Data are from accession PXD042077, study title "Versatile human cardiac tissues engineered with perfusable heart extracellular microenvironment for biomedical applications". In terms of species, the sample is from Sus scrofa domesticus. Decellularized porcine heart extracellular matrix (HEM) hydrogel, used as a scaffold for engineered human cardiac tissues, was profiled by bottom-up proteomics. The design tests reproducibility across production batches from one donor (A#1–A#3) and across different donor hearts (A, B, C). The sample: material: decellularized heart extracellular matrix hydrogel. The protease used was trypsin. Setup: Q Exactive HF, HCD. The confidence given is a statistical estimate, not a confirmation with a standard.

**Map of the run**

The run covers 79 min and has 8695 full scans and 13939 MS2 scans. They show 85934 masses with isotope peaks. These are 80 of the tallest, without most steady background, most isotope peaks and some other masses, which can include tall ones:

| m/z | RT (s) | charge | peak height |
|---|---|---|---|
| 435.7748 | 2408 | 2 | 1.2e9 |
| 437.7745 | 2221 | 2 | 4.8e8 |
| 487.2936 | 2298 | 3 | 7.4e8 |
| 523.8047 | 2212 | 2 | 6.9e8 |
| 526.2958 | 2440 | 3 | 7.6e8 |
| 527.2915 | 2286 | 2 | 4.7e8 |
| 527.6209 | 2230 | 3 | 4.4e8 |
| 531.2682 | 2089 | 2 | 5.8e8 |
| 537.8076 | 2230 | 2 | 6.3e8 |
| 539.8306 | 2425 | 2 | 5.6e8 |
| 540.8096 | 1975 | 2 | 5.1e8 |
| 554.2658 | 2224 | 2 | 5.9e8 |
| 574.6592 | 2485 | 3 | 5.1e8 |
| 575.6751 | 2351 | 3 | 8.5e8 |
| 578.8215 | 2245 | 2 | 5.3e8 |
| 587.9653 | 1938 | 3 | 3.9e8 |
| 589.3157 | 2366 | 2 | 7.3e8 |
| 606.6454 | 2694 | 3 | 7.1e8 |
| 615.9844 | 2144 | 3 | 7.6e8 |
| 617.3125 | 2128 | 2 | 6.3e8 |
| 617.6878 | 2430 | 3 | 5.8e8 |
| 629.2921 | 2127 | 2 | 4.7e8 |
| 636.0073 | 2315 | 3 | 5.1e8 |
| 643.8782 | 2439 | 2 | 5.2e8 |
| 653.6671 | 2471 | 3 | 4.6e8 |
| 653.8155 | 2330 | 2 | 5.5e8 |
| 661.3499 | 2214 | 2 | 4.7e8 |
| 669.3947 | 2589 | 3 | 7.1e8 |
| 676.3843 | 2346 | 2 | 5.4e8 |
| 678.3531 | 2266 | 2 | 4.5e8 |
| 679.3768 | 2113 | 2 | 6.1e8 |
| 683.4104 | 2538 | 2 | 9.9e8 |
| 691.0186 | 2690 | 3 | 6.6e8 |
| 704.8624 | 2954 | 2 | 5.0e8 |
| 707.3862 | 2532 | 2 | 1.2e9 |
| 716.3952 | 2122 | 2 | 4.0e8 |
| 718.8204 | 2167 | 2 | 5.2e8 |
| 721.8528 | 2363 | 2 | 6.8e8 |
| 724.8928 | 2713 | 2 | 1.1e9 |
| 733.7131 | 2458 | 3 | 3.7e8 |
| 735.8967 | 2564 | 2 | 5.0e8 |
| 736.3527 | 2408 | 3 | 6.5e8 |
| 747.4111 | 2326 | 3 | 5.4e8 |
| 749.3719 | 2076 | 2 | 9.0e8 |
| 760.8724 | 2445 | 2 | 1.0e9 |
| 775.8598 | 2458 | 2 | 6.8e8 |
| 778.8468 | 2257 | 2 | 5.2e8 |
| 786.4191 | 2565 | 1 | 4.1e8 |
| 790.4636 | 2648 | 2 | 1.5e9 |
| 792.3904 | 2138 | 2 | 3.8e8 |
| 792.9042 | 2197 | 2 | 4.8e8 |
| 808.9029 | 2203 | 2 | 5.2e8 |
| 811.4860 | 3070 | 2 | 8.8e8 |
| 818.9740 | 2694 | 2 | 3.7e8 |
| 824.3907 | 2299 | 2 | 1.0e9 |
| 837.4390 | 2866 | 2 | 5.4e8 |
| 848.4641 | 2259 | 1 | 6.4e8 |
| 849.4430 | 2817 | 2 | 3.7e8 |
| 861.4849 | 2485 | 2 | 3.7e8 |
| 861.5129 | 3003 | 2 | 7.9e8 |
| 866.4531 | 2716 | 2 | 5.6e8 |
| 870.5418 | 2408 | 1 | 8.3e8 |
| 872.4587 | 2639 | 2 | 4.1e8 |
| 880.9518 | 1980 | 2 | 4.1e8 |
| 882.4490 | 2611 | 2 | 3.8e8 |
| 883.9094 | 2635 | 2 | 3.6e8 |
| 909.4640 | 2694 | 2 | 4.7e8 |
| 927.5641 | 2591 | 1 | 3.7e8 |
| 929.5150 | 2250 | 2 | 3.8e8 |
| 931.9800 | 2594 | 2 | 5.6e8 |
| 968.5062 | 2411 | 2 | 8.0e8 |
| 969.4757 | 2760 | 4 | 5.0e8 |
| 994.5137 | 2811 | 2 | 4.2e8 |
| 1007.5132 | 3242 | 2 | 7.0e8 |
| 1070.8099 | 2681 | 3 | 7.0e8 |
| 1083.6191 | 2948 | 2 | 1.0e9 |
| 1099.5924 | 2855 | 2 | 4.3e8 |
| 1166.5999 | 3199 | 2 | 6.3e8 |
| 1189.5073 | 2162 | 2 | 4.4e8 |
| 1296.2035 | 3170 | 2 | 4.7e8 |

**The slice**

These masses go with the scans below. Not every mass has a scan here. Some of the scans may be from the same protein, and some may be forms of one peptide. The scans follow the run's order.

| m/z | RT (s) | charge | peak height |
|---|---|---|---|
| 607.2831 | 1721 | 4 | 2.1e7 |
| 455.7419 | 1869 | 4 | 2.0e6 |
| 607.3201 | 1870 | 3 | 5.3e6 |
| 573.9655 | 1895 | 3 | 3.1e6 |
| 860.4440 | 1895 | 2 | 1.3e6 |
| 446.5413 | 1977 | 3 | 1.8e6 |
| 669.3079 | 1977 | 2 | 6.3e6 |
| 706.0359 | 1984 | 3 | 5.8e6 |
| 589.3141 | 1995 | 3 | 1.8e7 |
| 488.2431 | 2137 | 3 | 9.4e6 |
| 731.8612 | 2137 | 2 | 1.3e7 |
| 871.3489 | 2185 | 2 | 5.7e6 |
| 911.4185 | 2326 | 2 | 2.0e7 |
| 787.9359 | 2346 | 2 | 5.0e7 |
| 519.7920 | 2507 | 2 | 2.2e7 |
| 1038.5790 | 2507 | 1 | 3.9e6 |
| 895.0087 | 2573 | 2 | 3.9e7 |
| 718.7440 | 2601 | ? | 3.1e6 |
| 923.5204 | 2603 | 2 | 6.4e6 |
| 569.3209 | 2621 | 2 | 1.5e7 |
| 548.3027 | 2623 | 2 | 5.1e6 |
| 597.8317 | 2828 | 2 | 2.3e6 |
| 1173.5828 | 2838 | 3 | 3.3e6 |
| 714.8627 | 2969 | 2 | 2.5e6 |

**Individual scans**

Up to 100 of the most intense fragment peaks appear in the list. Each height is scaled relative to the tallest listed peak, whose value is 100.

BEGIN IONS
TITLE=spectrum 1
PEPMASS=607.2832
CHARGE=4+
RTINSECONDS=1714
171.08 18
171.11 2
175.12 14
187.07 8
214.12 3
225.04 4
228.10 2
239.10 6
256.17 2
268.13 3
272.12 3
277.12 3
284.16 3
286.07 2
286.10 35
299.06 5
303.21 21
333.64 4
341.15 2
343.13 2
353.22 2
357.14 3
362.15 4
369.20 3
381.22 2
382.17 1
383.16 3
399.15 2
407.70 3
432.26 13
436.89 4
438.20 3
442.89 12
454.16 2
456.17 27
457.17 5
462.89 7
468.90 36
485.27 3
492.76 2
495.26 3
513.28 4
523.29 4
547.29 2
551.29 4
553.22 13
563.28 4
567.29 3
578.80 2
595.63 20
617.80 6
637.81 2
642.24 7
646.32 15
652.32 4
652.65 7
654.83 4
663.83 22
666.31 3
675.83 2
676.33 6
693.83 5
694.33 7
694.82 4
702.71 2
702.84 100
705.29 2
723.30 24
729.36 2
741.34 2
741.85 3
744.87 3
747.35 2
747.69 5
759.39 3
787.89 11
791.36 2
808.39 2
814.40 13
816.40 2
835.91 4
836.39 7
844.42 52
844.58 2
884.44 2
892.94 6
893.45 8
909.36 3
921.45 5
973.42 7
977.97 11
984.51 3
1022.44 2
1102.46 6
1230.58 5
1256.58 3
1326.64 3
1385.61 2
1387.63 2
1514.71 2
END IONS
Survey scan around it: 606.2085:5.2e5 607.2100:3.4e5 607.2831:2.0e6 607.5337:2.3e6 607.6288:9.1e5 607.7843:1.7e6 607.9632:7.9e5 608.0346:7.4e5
Suggested sequence: none found

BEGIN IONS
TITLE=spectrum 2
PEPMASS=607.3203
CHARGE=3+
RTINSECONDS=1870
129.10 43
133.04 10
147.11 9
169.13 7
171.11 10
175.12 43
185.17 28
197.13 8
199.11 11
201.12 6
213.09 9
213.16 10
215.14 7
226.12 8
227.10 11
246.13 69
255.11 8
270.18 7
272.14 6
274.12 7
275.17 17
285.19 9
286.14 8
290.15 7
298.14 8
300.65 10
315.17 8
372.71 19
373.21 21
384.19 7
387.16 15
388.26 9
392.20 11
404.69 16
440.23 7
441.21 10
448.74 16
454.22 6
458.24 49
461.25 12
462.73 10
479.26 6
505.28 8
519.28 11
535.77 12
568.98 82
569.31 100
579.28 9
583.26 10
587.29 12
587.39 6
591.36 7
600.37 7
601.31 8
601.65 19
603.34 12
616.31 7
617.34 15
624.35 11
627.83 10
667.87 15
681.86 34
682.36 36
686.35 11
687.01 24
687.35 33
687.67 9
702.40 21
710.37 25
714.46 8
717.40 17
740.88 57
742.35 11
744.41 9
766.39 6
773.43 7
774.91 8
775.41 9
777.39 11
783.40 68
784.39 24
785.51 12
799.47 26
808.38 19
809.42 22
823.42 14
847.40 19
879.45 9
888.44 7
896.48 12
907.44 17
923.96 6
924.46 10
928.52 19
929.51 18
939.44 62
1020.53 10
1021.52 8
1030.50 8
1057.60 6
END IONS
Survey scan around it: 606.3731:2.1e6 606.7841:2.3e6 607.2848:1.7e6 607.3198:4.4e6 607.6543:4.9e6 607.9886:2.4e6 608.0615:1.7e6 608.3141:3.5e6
Suggested sequence: DRDGRPQVLPVEGPER
ID confidence: 0.99
Peak labels:
175.12  y_1
255.11  b_2-NH3
272.14  b_2
286.14  int(VEG)
300.65  b_5++
384.19  y_3-NH3
387.16  b_3
392.20  y_7++
404.69  b_7-NH3++
440.23  y_4-H2O
441.21  y_4-NH3
454.22  b_8-NH3++
458.24  y_4
462.73  b_8++
519.28  b_9++
568.98  y_15+++
569.31  y_15+++ isotope
583.26  b_5-NH3
601.31  parent-H2O+++
601.65  parent-NH3+++
617.34  b_11++
681.86  b_12++
682.36  b_12++ isotope
686.35  y_6
710.37  b_13++
717.40  y_13++
766.39  y_14-NH3++
774.91  y_14++
775.41  y_14++ isotope
783.40  y_7
808.38  b_7-NH3
823.42  b_15++
896.48  y_8
907.44  b_8-NH3
924.46  b_8
1020.53  b_9-NH3

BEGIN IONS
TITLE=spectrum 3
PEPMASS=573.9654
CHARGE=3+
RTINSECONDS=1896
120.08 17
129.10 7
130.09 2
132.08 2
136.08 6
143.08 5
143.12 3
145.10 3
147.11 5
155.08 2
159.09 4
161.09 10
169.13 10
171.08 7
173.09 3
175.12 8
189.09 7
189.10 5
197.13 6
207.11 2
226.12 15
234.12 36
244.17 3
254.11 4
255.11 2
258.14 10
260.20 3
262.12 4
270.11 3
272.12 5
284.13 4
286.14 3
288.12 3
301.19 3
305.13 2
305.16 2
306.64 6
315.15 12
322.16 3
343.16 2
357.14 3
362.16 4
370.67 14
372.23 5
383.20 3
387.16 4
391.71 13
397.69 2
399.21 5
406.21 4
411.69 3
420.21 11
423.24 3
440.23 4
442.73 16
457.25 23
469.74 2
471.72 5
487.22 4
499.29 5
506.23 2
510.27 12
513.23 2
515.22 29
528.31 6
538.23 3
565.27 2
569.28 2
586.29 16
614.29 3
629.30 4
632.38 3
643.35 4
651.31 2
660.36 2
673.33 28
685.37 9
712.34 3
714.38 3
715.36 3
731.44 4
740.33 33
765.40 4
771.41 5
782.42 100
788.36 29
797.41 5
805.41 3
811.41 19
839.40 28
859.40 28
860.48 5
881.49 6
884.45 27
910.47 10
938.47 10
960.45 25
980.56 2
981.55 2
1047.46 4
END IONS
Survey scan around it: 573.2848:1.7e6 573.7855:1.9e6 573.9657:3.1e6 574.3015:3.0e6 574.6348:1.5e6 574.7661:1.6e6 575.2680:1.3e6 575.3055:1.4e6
Suggested sequence: DRDQPQVVPVEGPQR
ID confidence: 0.99
Peak labels:
175.12  y_1
255.11  b_2-NH3
286.14  int(VEG)
306.64  b_5++
362.16  b_6-NH3++
370.67  b_6++
383.20  y_3-NH3
387.16  b_3
391.71  y_7++
411.69  b_7-NH3++
420.21  b_7++
440.23  y_4-NH3
457.25  y_4
469.74  b_8++
487.22  a_4
515.22  b_4
586.29  y_5
685.37  y_6
712.34  a_6
740.33  b_6
782.42  y_7
811.41  a_7
839.40  b_7
881.49  y_8
910.47  a_8
938.47  b_8
980.56  y_9
Likely interfering peptide: TSTADYSTFR/2 at m/z 574.77, with b_2 189.09, y_3 423.24, y_4 510.27, y_5 673.33, y_6 788.36, y_7 859.40, y_8 960.45

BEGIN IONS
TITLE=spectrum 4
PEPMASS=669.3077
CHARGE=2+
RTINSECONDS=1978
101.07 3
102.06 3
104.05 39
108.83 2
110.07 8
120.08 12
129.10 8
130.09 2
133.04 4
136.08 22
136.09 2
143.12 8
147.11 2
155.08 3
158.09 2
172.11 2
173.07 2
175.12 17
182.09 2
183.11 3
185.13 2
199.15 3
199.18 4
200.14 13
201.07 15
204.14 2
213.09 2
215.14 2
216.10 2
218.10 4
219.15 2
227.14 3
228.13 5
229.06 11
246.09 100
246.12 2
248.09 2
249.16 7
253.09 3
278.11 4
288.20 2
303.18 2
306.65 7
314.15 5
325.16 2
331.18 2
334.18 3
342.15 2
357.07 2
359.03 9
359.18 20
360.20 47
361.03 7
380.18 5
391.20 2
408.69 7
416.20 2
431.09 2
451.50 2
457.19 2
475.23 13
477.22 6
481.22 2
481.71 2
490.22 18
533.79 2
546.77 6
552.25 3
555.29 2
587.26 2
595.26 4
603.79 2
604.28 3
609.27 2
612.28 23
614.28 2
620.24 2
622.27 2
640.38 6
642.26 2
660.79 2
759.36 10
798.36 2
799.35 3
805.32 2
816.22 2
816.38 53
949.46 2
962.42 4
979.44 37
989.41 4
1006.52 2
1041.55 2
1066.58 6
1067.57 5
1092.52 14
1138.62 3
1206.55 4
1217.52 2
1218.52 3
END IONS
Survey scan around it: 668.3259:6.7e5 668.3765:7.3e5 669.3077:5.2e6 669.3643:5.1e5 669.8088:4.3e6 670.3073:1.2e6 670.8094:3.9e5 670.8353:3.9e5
Suggested sequence: MNLYGFHDGQR
ID confidence: 0.99
Peak labels:
101.07  immonium Q
104.05  immonium M
110.07  immonium H
120.08  immonium F
136.08  immonium Y
158.09  y_1-NH3
175.12  y_1
200.14  int(NL-CO)
218.10  a_2
228.13  int(NL)
229.06  b_2-NH3
246.09  b_2
253.09  int(HD)
303.18  y_2
306.65  y_5++
331.18  a_3
334.18  int(LYG)
342.15  int(GFH)
359.18  b_3
360.20  y_3
380.18  y_6++
391.20  int(NLY)
408.69  y_7++
457.19  int(GFHD)
475.23  y_4
481.22  y_8-H2O++
481.71  y_8-NH3++
490.22  y_8++
546.77  y_9++
595.26  y_5-NH3
603.79  y_10++
612.28  y_5
660.79  parent-NH3++
759.36  y_6
798.36  y_7-H2O
799.35  y_7-NH3
816.38  y_7
962.42  y_8-NH3
979.44  y_8
1092.52  y_9

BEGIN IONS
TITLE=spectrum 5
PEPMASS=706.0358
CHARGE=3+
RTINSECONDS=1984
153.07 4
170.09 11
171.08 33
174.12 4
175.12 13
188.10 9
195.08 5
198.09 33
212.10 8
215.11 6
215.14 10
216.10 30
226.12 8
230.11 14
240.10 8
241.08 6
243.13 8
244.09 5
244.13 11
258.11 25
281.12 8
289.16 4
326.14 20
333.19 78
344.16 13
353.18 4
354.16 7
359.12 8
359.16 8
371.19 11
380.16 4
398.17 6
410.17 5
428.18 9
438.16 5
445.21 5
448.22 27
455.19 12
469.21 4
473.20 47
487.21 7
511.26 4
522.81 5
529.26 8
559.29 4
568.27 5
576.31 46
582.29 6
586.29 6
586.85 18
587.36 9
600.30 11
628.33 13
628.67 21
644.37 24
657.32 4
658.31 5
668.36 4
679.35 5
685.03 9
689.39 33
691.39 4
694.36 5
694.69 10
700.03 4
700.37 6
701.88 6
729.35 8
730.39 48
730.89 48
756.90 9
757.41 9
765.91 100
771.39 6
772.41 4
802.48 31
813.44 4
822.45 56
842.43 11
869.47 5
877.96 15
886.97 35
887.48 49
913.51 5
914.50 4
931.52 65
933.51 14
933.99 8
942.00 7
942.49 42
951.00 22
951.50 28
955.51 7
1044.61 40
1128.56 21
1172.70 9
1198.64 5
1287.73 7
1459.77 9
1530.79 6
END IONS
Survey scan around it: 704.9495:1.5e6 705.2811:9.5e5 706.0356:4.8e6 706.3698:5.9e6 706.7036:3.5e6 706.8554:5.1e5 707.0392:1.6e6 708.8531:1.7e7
Suggested sequence: unidentified

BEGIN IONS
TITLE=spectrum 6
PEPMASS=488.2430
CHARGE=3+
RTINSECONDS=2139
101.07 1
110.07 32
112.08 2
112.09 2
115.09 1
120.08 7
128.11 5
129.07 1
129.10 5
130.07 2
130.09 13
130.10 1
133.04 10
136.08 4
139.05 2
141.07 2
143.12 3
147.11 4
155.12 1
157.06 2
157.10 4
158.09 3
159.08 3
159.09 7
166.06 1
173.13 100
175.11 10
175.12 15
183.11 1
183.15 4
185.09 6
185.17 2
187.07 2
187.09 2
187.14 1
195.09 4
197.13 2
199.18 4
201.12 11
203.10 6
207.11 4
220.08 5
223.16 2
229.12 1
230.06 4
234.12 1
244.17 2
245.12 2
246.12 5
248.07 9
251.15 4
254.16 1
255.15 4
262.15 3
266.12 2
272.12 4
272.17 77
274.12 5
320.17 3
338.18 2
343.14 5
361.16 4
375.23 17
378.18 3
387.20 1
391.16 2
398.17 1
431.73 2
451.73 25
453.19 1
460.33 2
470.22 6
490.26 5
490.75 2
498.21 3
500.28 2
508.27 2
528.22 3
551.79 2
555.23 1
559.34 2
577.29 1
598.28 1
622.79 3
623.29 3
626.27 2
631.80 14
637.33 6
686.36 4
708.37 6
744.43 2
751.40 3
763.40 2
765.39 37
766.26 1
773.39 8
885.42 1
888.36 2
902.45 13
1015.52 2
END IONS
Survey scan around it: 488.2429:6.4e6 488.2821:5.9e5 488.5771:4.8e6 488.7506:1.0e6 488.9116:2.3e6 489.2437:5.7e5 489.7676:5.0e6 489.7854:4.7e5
Suggested sequence: SLC[Carbamidomethyl]SLHGAFDLSR
ID confidence: 0.99
Peak labels:
101.07  int(GA-CO)
110.07  immonium H
112.09  immonium R-NH3
120.08  immonium F
129.07  int(GA)
133.04  immonium C(cam)
158.09  y_1-NH3
173.13  a_2
175.12  y_1
183.11  b_2-H2O
195.09  int(HG)
201.12  b_2
220.08  int(C[Carbamidomethyl]S-CO)
223.16  int(LH-CO)
229.12  int(DL)
230.06  int(C[Carbamidomethyl]S-H2O)
245.12  y_2-NH3
248.07  int(C[Carbamidomethyl]S)
251.15  int(LH)
262.15  y_2
266.12  int(HGA)
320.17  int(SLH-H2O)
338.18  int(SLH)
343.14  b_3-H2O
361.16  b_3
375.23  y_3
378.18  b_7++
391.16  int(GAFD)
451.73  y_8++
490.26  y_4
498.21  int(C[Carbamidomethyl]SLH)
508.27  y_9++
551.79  y_10++
622.79  y_11-H2O++
623.29  y_11-NH3++
631.80  y_11++
637.33  y_5
708.37  y_6
765.39  y_7
885.42  y_8-NH3
902.45  y_8
1015.52  y_9

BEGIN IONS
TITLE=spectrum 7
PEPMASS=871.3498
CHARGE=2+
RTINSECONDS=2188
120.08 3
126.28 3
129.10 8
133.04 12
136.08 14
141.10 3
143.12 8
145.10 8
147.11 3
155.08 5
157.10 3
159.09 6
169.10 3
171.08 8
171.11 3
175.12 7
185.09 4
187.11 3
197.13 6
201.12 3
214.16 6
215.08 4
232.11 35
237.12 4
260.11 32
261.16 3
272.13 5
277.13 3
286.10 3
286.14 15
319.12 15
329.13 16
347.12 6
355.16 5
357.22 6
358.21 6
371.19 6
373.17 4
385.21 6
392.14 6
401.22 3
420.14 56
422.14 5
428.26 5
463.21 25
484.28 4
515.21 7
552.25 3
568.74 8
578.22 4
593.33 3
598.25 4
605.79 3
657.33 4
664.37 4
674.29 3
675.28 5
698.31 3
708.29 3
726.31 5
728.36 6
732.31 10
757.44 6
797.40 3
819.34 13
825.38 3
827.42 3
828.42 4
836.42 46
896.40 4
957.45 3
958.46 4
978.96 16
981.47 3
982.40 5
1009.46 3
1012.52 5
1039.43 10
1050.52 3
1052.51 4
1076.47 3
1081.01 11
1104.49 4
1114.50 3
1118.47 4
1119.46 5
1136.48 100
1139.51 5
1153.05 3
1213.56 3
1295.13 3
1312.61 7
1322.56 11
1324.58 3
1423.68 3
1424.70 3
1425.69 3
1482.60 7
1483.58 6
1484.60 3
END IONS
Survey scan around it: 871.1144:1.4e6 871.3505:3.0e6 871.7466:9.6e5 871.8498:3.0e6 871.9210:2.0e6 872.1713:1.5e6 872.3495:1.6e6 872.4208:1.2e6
Suggested sequence: C[Carbamidomethyl]VC[Carbamidomethyl]WPGYSGPDC[Carbamidomethyl]GAR
ID confidence: 0.99
Peak labels:
133.04  a_1
136.08  immonium Y
155.08  int(PG)
159.09  immonium W
175.12  y_1
232.11  a_2
260.11  b_2
319.12  int(C[Carbamidomethyl]W-CO)
347.12  int(C[Carbamidomethyl]W)
392.14  a_3
420.14  b_3
463.21  y_4
568.74  y_11++
675.28  y_6
732.31  y_7
819.34  y_8
982.40  y_9
1039.43  y_10
1118.47  y_11-H2O
1119.46  y_11-NH3
1136.48  y_11
1322.56  y_12
1482.60  y_13

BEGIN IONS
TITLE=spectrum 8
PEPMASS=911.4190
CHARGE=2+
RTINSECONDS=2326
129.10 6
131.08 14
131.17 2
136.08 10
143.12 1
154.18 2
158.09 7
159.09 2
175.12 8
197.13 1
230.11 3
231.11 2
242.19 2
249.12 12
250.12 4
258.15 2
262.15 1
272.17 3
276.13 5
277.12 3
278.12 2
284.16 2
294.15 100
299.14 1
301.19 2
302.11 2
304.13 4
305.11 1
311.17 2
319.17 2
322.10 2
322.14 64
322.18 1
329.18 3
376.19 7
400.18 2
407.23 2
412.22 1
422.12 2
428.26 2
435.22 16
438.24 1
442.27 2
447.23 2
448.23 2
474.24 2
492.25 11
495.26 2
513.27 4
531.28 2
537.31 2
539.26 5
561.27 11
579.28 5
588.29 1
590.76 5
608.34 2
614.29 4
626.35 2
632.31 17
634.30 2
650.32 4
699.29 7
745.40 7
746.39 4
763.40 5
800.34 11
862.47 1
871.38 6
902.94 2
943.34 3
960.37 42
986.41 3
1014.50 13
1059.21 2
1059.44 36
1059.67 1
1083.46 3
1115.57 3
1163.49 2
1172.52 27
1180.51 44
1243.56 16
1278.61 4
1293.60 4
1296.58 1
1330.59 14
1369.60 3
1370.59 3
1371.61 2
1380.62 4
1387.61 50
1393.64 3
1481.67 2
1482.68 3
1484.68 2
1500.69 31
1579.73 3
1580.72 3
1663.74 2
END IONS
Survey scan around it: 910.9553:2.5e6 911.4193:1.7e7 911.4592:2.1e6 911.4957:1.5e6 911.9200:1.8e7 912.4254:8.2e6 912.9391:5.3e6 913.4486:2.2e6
Suggested sequence: unknown

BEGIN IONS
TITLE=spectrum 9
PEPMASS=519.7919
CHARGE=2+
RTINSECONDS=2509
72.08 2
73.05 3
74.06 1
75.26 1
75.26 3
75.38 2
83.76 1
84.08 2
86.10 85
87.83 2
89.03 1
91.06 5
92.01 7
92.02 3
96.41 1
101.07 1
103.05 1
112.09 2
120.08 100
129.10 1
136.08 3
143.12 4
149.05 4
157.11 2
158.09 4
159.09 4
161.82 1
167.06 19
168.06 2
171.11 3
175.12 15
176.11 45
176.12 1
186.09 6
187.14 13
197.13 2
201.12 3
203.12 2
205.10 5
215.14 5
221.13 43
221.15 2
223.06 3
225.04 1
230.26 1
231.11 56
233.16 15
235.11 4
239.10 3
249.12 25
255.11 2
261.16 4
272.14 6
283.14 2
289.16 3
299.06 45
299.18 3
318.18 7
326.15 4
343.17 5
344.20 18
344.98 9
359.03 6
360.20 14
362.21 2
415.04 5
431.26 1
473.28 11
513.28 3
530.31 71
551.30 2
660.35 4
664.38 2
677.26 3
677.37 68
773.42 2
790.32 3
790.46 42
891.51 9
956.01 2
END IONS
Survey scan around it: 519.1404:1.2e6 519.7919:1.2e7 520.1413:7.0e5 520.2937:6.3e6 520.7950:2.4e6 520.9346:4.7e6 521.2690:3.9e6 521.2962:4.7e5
Suggested sequence: FTLFGIANR
ID confidence: 0.99
Peak labels:
74.06  immonium T
86.10  immonium L/I
112.09  immonium R-NH3
120.08  immonium F
143.12  int(GI-CO)
157.11  y_1-H2O
158.09  y_1-NH3
171.11  int(GI)
175.12  y_1
187.14  int(TL-CO)
197.13  int(TL-H2O)
205.10  int(FG)
215.14  int(TL)
221.13  a_2
231.11  b_2-H2O
233.16  int(LF-CO)
249.12  b_2
261.16  int(LF)
272.14  y_2-NH3
289.16  y_2
318.18  int(LFG)
343.17  y_3-NH3
344.20  b_3-H2O
360.20  y_3
362.21  b_3
431.26  int(LFGI)
473.28  y_4
513.28  y_5-NH3
530.31  y_5
660.35  y_6-NH3
677.37  y_6
790.46  y_7
891.51  y_8

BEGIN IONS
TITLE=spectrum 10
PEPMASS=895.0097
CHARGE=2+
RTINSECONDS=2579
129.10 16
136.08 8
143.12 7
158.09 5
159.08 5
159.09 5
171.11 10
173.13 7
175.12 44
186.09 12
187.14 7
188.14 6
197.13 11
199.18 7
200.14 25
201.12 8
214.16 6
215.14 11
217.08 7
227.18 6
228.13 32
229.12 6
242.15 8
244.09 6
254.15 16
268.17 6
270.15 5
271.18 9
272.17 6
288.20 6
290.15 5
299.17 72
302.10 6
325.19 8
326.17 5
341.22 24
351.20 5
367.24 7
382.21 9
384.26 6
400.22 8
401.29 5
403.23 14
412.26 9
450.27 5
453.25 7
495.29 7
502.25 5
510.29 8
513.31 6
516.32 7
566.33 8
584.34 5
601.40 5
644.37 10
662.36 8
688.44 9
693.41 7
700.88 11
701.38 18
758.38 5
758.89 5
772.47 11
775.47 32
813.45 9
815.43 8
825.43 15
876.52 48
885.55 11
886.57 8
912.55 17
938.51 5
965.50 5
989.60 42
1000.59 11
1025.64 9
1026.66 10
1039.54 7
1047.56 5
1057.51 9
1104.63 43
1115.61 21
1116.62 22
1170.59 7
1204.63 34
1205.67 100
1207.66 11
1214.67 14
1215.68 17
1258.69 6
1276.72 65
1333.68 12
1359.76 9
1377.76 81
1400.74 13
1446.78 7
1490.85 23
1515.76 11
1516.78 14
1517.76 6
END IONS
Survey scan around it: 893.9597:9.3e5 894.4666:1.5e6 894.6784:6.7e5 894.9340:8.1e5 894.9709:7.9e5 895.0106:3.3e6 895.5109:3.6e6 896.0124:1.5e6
Suggested sequence: LGQLTATDITSSSLLLR
ID confidence: 0.99
Peak labels:
143.12  a_2
158.09  y_1-NH3
171.11  b_2
173.13  int(SL-CO)
175.12  y_1
186.09  int(GQ)
187.14  int(LT-CO)
197.13  int(LT-H2O)
199.18  int(LL-CO)
201.12  int(SL)
214.16  int(QL-CO)
215.14  int(LT)
217.08  int(TD)
227.18  int(LL)
229.12  int(DI)
242.15  int(QL)
271.18  a_3
288.20  y_2
299.17  b_3
384.26  y_3-NH3
400.22  int(GQLT)
401.29  y_3
412.26  b_4
513.31  b_5
566.33  b_6-H2O
584.34  b_6
601.40  y_5
688.44  y_6
775.47  y_7
876.52  y_8
989.60  y_9
1104.63  y_10
1170.59  b_12-H2O
1205.67  y_11
1258.69  y_12-H2O
1276.72  y_12
1359.76  y_13-H2O
1377.76  y_13
1490.85  y_14

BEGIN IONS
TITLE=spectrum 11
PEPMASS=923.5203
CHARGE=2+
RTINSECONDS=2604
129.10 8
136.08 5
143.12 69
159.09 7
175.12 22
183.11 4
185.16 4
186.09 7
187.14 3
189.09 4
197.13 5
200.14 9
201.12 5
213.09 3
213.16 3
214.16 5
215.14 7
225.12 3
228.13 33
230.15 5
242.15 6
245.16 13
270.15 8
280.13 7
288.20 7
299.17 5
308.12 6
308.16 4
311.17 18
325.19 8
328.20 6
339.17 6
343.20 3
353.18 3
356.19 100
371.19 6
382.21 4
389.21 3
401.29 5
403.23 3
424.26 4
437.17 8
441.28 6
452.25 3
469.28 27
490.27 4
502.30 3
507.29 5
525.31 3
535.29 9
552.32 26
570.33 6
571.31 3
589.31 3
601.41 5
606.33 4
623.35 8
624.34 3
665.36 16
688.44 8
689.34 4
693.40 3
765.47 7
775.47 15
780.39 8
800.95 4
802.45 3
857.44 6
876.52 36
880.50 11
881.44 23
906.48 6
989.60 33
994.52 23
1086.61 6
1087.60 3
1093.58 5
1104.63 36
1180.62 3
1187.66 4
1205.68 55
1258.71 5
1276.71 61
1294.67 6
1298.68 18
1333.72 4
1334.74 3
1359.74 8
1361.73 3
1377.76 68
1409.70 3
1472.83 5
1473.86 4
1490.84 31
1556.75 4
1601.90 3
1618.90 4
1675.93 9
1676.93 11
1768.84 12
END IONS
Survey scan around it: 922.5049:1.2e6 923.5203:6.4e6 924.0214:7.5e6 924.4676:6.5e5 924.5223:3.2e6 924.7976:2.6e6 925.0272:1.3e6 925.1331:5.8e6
Relative to scan 10, this peptide measures about 57.02 Da heavier. The peaks in common include that scan's y_7, y_8, y_9, y_10, y_11, y_12, y_13 and y_14. Moved by the same mass: that scan's b_2 to 228.13, b_3 to 356.19, b_4 to 469.28, b_5 to 570.33.
Suggested sequence: [Carbamidomethyl]-LGQLTATDITSSSLLLR
ID confidence: 0.80
Peak labels:
143.12  a_1
175.12  y_1
183.11  int(SL-H2O)
186.09  int(GQ)
187.14  int(LT-CO)
189.09  int(TS)
197.13  int(LT-H2O)
200.14  a_2
201.12  int(SL)
214.16  int(QL-CO)
215.14  int(LT)
228.13  b_2
242.15  int(QL)
288.20  y_2
299.17  int(GQL)
325.19  int(QLT-H2O)
328.20  a_3
339.17  b_3-NH3
343.20  int(QLT)
356.19  b_3
389.21  int(ITSS)
401.29  y_3
441.28  a_4
452.25  b_4-NH3
469.28  b_4
552.32  b_5-H2O
570.33  b_5
601.41  y_5
623.35  b_6-H2O
688.44  y_6
775.47  y_7
800.95  y_15-H2O++
857.44  b_8
876.52  y_8
989.60  y_9
1087.60  y_10-NH3
1104.63  y_10
1187.66  y_11-H2O
1205.68  y_11
1258.71  y_12-H2O
1276.71  y_12
1359.74  y_13-H2O
1377.76  y_13
1472.83  y_14-H2O
1490.84  y_14
1618.90  y_15
1675.93  y_16
1676.93  y_16 isotope

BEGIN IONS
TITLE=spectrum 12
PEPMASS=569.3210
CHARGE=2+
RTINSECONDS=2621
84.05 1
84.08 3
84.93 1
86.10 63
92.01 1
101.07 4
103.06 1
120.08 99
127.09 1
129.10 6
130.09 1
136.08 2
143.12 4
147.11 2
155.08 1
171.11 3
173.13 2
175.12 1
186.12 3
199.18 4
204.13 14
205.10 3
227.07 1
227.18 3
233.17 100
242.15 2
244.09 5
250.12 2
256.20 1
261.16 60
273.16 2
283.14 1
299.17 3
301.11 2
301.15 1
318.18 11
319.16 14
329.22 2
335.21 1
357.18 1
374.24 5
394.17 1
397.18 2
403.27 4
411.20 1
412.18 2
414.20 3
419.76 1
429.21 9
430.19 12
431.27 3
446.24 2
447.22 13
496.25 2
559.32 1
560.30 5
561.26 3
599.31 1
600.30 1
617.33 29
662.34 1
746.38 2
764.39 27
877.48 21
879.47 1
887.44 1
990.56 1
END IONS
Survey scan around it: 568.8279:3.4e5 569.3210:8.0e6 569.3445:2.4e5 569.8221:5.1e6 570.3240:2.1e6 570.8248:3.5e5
Suggested sequence: FLLFGIQDGK
ID confidence: 0.99
Peak labels:
84.05  immonium Q-NH3
84.08  immonium K-NH3
86.10  immonium L/I
101.07  immonium Q
120.08  immonium F
129.10  y_1-H2O
130.09  y_1-NH3
143.12  int(GI-CO)
147.11  y_1
171.11  int(GI)
186.12  y_2-H2O
199.18  int(LL-CO)
204.13  y_2
205.10  int(FG)
227.18  int(LL)
233.17  a_2
242.15  int(IQ)
244.09  int(QD)
261.16  b_2
299.17  int(GIQ)
301.11  int(QDG)
301.15  y_3-H2O
318.18  int(LFG)
319.16  y_3
357.18  int(IQD)
374.24  b_3
414.20  int(GIQD)
429.21  y_4-H2O
430.19  y_4-NH3
431.27  int(LLFG)
446.24  int(FGIQ)
447.22  y_4
560.30  y_5
599.31  y_6-H2O
600.30  y_6-NH3
617.33  y_6
746.38  y_7-H2O
764.39  y_7
877.48  y_8
990.56  y_9

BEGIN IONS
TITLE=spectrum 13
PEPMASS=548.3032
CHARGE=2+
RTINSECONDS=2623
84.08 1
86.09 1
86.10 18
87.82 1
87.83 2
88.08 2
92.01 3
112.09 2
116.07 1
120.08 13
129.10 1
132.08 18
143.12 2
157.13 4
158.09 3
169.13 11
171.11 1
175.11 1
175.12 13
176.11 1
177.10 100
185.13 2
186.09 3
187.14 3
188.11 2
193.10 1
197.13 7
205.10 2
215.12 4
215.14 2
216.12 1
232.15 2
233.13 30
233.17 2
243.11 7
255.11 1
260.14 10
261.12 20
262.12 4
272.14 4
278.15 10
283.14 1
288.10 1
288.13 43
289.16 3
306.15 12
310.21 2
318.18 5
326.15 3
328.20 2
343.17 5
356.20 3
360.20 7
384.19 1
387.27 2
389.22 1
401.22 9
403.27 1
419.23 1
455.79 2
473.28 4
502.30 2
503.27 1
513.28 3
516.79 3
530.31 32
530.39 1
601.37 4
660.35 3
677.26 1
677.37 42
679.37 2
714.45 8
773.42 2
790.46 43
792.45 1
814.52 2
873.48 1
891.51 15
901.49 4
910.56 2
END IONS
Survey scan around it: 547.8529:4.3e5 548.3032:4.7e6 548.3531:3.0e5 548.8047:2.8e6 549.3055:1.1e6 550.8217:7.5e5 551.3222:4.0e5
Against scan 9, the neutral mass is about 57.02 Da heavier. The peaks in common include scan 9's y_1, y_2, y_3, y_4, y_5, y_6, y_7 and y_8. Shifted by that mass: that scan's b_2 to 306.15, b_3 to 419.23.
Suggested sequence: [Carbamidomethyl]-FTLFGIANR
ID confidence: 0.90
Peak labels:
86.10  immonium L/I
112.09  immonium R-NH3
120.08  immonium F
143.12  int(GI-CO)
157.13  int(IA-CO)
158.09  y_1-NH3
171.11  int(GI)
175.12  y_1
177.10  a_1
185.13  int(IA)
187.14  int(TL-CO)
197.13  int(TL-H2O)
205.10  b_1
215.14  int(TL)
272.14  y_2-NH3
278.15  a_2
288.13  b_2-H2O
289.16  y_2
306.15  b_2
318.18  int(LFG)
343.17  y_3-NH3
360.20  y_3
389.22  int(FGIA)
401.22  b_3-H2O
419.23  b_3
473.28  y_4
513.28  y_5-NH3
530.31  y_5
660.35  y_6-NH3
677.37  y_6
773.42  y_7-NH3
790.46  y_7
891.51  y_8

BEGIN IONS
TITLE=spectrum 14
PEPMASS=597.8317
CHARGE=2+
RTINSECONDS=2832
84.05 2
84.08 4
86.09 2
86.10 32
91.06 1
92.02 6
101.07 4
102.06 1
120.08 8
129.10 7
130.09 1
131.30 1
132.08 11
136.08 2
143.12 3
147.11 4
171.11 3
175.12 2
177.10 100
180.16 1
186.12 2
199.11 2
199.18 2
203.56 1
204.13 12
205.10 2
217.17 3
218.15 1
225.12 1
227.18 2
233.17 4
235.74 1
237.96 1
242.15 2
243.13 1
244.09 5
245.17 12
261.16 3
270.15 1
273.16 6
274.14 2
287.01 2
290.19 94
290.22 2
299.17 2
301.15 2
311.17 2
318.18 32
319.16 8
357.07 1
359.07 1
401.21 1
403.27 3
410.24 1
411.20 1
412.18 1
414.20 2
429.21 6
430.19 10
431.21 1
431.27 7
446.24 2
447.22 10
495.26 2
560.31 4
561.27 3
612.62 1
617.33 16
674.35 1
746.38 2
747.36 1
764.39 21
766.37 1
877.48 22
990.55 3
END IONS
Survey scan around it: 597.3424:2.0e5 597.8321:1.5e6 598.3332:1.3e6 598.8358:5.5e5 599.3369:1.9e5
Compared with scan 12, this peptide measures about 57.02 Da heavier. Shared peaks include scan 12's y_2, y_3, y_4, y_5, y_6, y_7, y_8 and y_9. Shifted by that mass: that scan's b_2 to 318.18, b_3 to 431.27.
Suggested sequence: [Carbamidomethyl]-FLLFGIQDGK
ID confidence: 0.90
Peak labels:
84.05  immonium Q-NH3
84.08  immonium K-NH3
86.10  immonium L/I
101.07  immonium Q
120.08  immonium F
129.10  y_1-H2O
130.09  y_1-NH3
143.12  int(GI-CO)
147.11  y_1
171.11  int(GI)
177.10  a_1
186.12  y_2-H2O
199.18  int(LL-CO)
204.13  y_2
205.10  b_1
227.18  int(LL)
233.17  int(LF-CO)
242.15  int(IQ)
244.09  int(QD)
261.16  int(LF)
290.19  a_2
299.17  int(GIQ)
301.15  y_3-H2O
318.18  b_2
319.16  y_3
403.27  a_3
414.20  int(GIQD)
429.21  y_4-H2O
430.19  y_4-NH3
431.27  b_3
446.24  int(FGIQ)
447.22  y_4
560.31  y_5
617.33  y_6
746.38  y_7-H2O
747.36  y_7-NH3
764.39  y_7
877.48  y_8
990.55  y_9

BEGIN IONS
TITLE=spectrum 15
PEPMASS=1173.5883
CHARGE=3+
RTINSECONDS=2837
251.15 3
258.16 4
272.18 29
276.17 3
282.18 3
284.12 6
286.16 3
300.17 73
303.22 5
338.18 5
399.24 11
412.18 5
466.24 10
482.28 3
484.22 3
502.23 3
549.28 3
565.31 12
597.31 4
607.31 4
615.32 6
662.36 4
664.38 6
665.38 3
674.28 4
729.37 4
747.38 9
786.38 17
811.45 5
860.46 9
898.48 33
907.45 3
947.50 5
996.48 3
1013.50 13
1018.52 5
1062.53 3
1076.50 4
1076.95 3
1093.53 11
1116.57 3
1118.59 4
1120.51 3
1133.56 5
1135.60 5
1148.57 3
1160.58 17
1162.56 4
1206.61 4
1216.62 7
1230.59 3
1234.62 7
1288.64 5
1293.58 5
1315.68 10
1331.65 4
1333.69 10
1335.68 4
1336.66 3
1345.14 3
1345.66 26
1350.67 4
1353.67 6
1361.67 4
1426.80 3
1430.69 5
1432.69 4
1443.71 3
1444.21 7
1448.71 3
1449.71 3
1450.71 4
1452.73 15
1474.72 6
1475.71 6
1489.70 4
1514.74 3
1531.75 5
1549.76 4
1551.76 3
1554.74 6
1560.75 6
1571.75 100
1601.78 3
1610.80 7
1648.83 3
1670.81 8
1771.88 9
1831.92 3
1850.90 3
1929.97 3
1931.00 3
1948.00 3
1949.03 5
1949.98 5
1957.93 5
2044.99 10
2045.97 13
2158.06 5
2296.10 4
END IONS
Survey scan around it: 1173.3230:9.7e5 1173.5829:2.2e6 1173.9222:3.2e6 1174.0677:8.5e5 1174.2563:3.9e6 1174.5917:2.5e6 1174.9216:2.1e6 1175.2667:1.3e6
Suggested sequence: LWVTDPTPNSLHLSWTVPEGQFDSFVVQYR
ID confidence: 0.99
Peak labels:
251.15  int(LH)
258.16  int(WV-CO)
272.18  a_2
284.12  int(PEG)
286.16  int(WV)
300.17  b_2
338.18  y_2
399.24  b_3
466.24  y_3
482.28  b_4-H2O
502.23  int(WVTD)
549.28  int(PNSLH)
565.31  y_4
597.31  b_5-H2O
615.32  b_5
662.36  int(PNSLHL)
664.38  y_5
674.28  int(PEGQFD)
786.38  y_13++
811.45  y_6
898.48  y_7
996.48  y_8-NH3
1013.50  y_8
1093.53  b_10-H2O
1160.58  y_9
1206.61  b_11-H2O
1288.64  y_10
1345.14  y_23-NH3++
1345.66  y_11
1353.67  y_23++
1443.71  y_25-H2O++
1444.21  y_25-NH3++
1452.73  y_25++
1551.76  y_27-H2O++
1554.74  y_13-NH3
1560.75  y_27++
1571.75  y_13
1601.78  y_28-NH3++
1670.81  y_14
1771.88  y_15
1831.92  b_16-NH3
1929.97  b_17-H2O
1931.00  b_17-NH3
1948.00  b_17
1957.93  y_16
2044.99  y_17
2158.06  y_18

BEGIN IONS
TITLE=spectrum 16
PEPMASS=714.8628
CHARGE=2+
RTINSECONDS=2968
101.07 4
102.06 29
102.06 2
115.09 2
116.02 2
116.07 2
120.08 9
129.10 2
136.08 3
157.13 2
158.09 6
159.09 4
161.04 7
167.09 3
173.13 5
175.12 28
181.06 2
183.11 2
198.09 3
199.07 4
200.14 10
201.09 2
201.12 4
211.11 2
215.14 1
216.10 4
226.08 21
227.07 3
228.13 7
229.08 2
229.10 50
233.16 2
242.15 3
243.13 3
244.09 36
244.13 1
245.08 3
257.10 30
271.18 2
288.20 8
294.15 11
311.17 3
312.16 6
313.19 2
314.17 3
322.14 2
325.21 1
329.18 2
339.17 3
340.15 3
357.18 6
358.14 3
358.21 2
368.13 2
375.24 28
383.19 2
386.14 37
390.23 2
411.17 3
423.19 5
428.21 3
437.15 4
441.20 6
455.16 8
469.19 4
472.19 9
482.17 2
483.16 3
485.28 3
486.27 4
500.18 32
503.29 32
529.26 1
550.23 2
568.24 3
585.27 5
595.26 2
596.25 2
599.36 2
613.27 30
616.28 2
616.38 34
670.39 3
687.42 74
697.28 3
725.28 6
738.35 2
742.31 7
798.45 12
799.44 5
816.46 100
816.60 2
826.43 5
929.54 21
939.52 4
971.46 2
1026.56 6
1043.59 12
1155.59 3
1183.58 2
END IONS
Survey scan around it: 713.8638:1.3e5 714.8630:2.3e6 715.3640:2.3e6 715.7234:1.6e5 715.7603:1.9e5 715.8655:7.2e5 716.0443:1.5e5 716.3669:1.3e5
Suggested sequence: unknown

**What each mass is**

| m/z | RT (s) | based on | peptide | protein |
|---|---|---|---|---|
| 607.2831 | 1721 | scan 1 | unknown | - |
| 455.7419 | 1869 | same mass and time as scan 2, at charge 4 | DRDGRPQVLPVEGPER | TNXB |
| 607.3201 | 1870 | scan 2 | DRDGRPQVLPVEGPER | TNXB |
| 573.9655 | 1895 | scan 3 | DRDQPQVVPVEGPQR | TNXB |
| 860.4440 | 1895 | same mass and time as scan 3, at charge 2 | DRDQPQVVPVEGPQR | TNXB |
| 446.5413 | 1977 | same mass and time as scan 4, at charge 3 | MNLYGFHDGQR | TNXB |
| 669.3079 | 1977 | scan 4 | MNLYGFHDGQR | TNXB |
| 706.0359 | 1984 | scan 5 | unknown | - |
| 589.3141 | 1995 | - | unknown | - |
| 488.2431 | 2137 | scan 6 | SLC[Carbamidomethyl]SLHGAFDLSR | TNXB |
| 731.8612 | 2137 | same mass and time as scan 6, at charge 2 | SLC[Carbamidomethyl]SLHGAFDLSR | TNXB |
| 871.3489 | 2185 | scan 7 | C[Carbamidomethyl]VC[Carbamidomethyl]WPGYSGPDC[Carbamidomethyl]GAR | TNXB |
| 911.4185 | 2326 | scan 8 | unknown | - |
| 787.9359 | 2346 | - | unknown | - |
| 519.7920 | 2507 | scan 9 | FTLFGIANR | TNXB |
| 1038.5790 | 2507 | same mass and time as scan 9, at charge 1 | FTLFGIANR | TNXB |
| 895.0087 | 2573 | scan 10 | LGQLTATDITSSSLLLR | TNXB |
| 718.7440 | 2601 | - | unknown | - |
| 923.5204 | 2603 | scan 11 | [Carbamidomethyl]-LGQLTATDITSSSLLLR (uncertain) | TNXB, if the peptide is right |
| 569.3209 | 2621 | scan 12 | FLLFGIQDGK | TNXB |
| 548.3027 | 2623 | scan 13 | [Carbamidomethyl]-FTLFGIANR | TNXB |
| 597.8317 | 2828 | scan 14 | [Carbamidomethyl]-FLLFGIQDGK | TNXB |
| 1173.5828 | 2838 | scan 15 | LWVTDPTPNSLHLSWTVPEGQFDSFVVQYR | TNXB |
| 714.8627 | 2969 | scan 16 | unknown | - |

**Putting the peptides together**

- Scans 2, 3, 4, 6, 7, 9, 10, 12, 13, 14 and 15: 9 peptides of Tenascin XB (TNXB, K7GRK7). These scans cover residues 134-146, 412-426, 1058-1074, 1091-1105, 1157-1202, 1217-1225, 1441-1451 and 1643-1652 of its 4277 residues. Scan 11 may belong here too.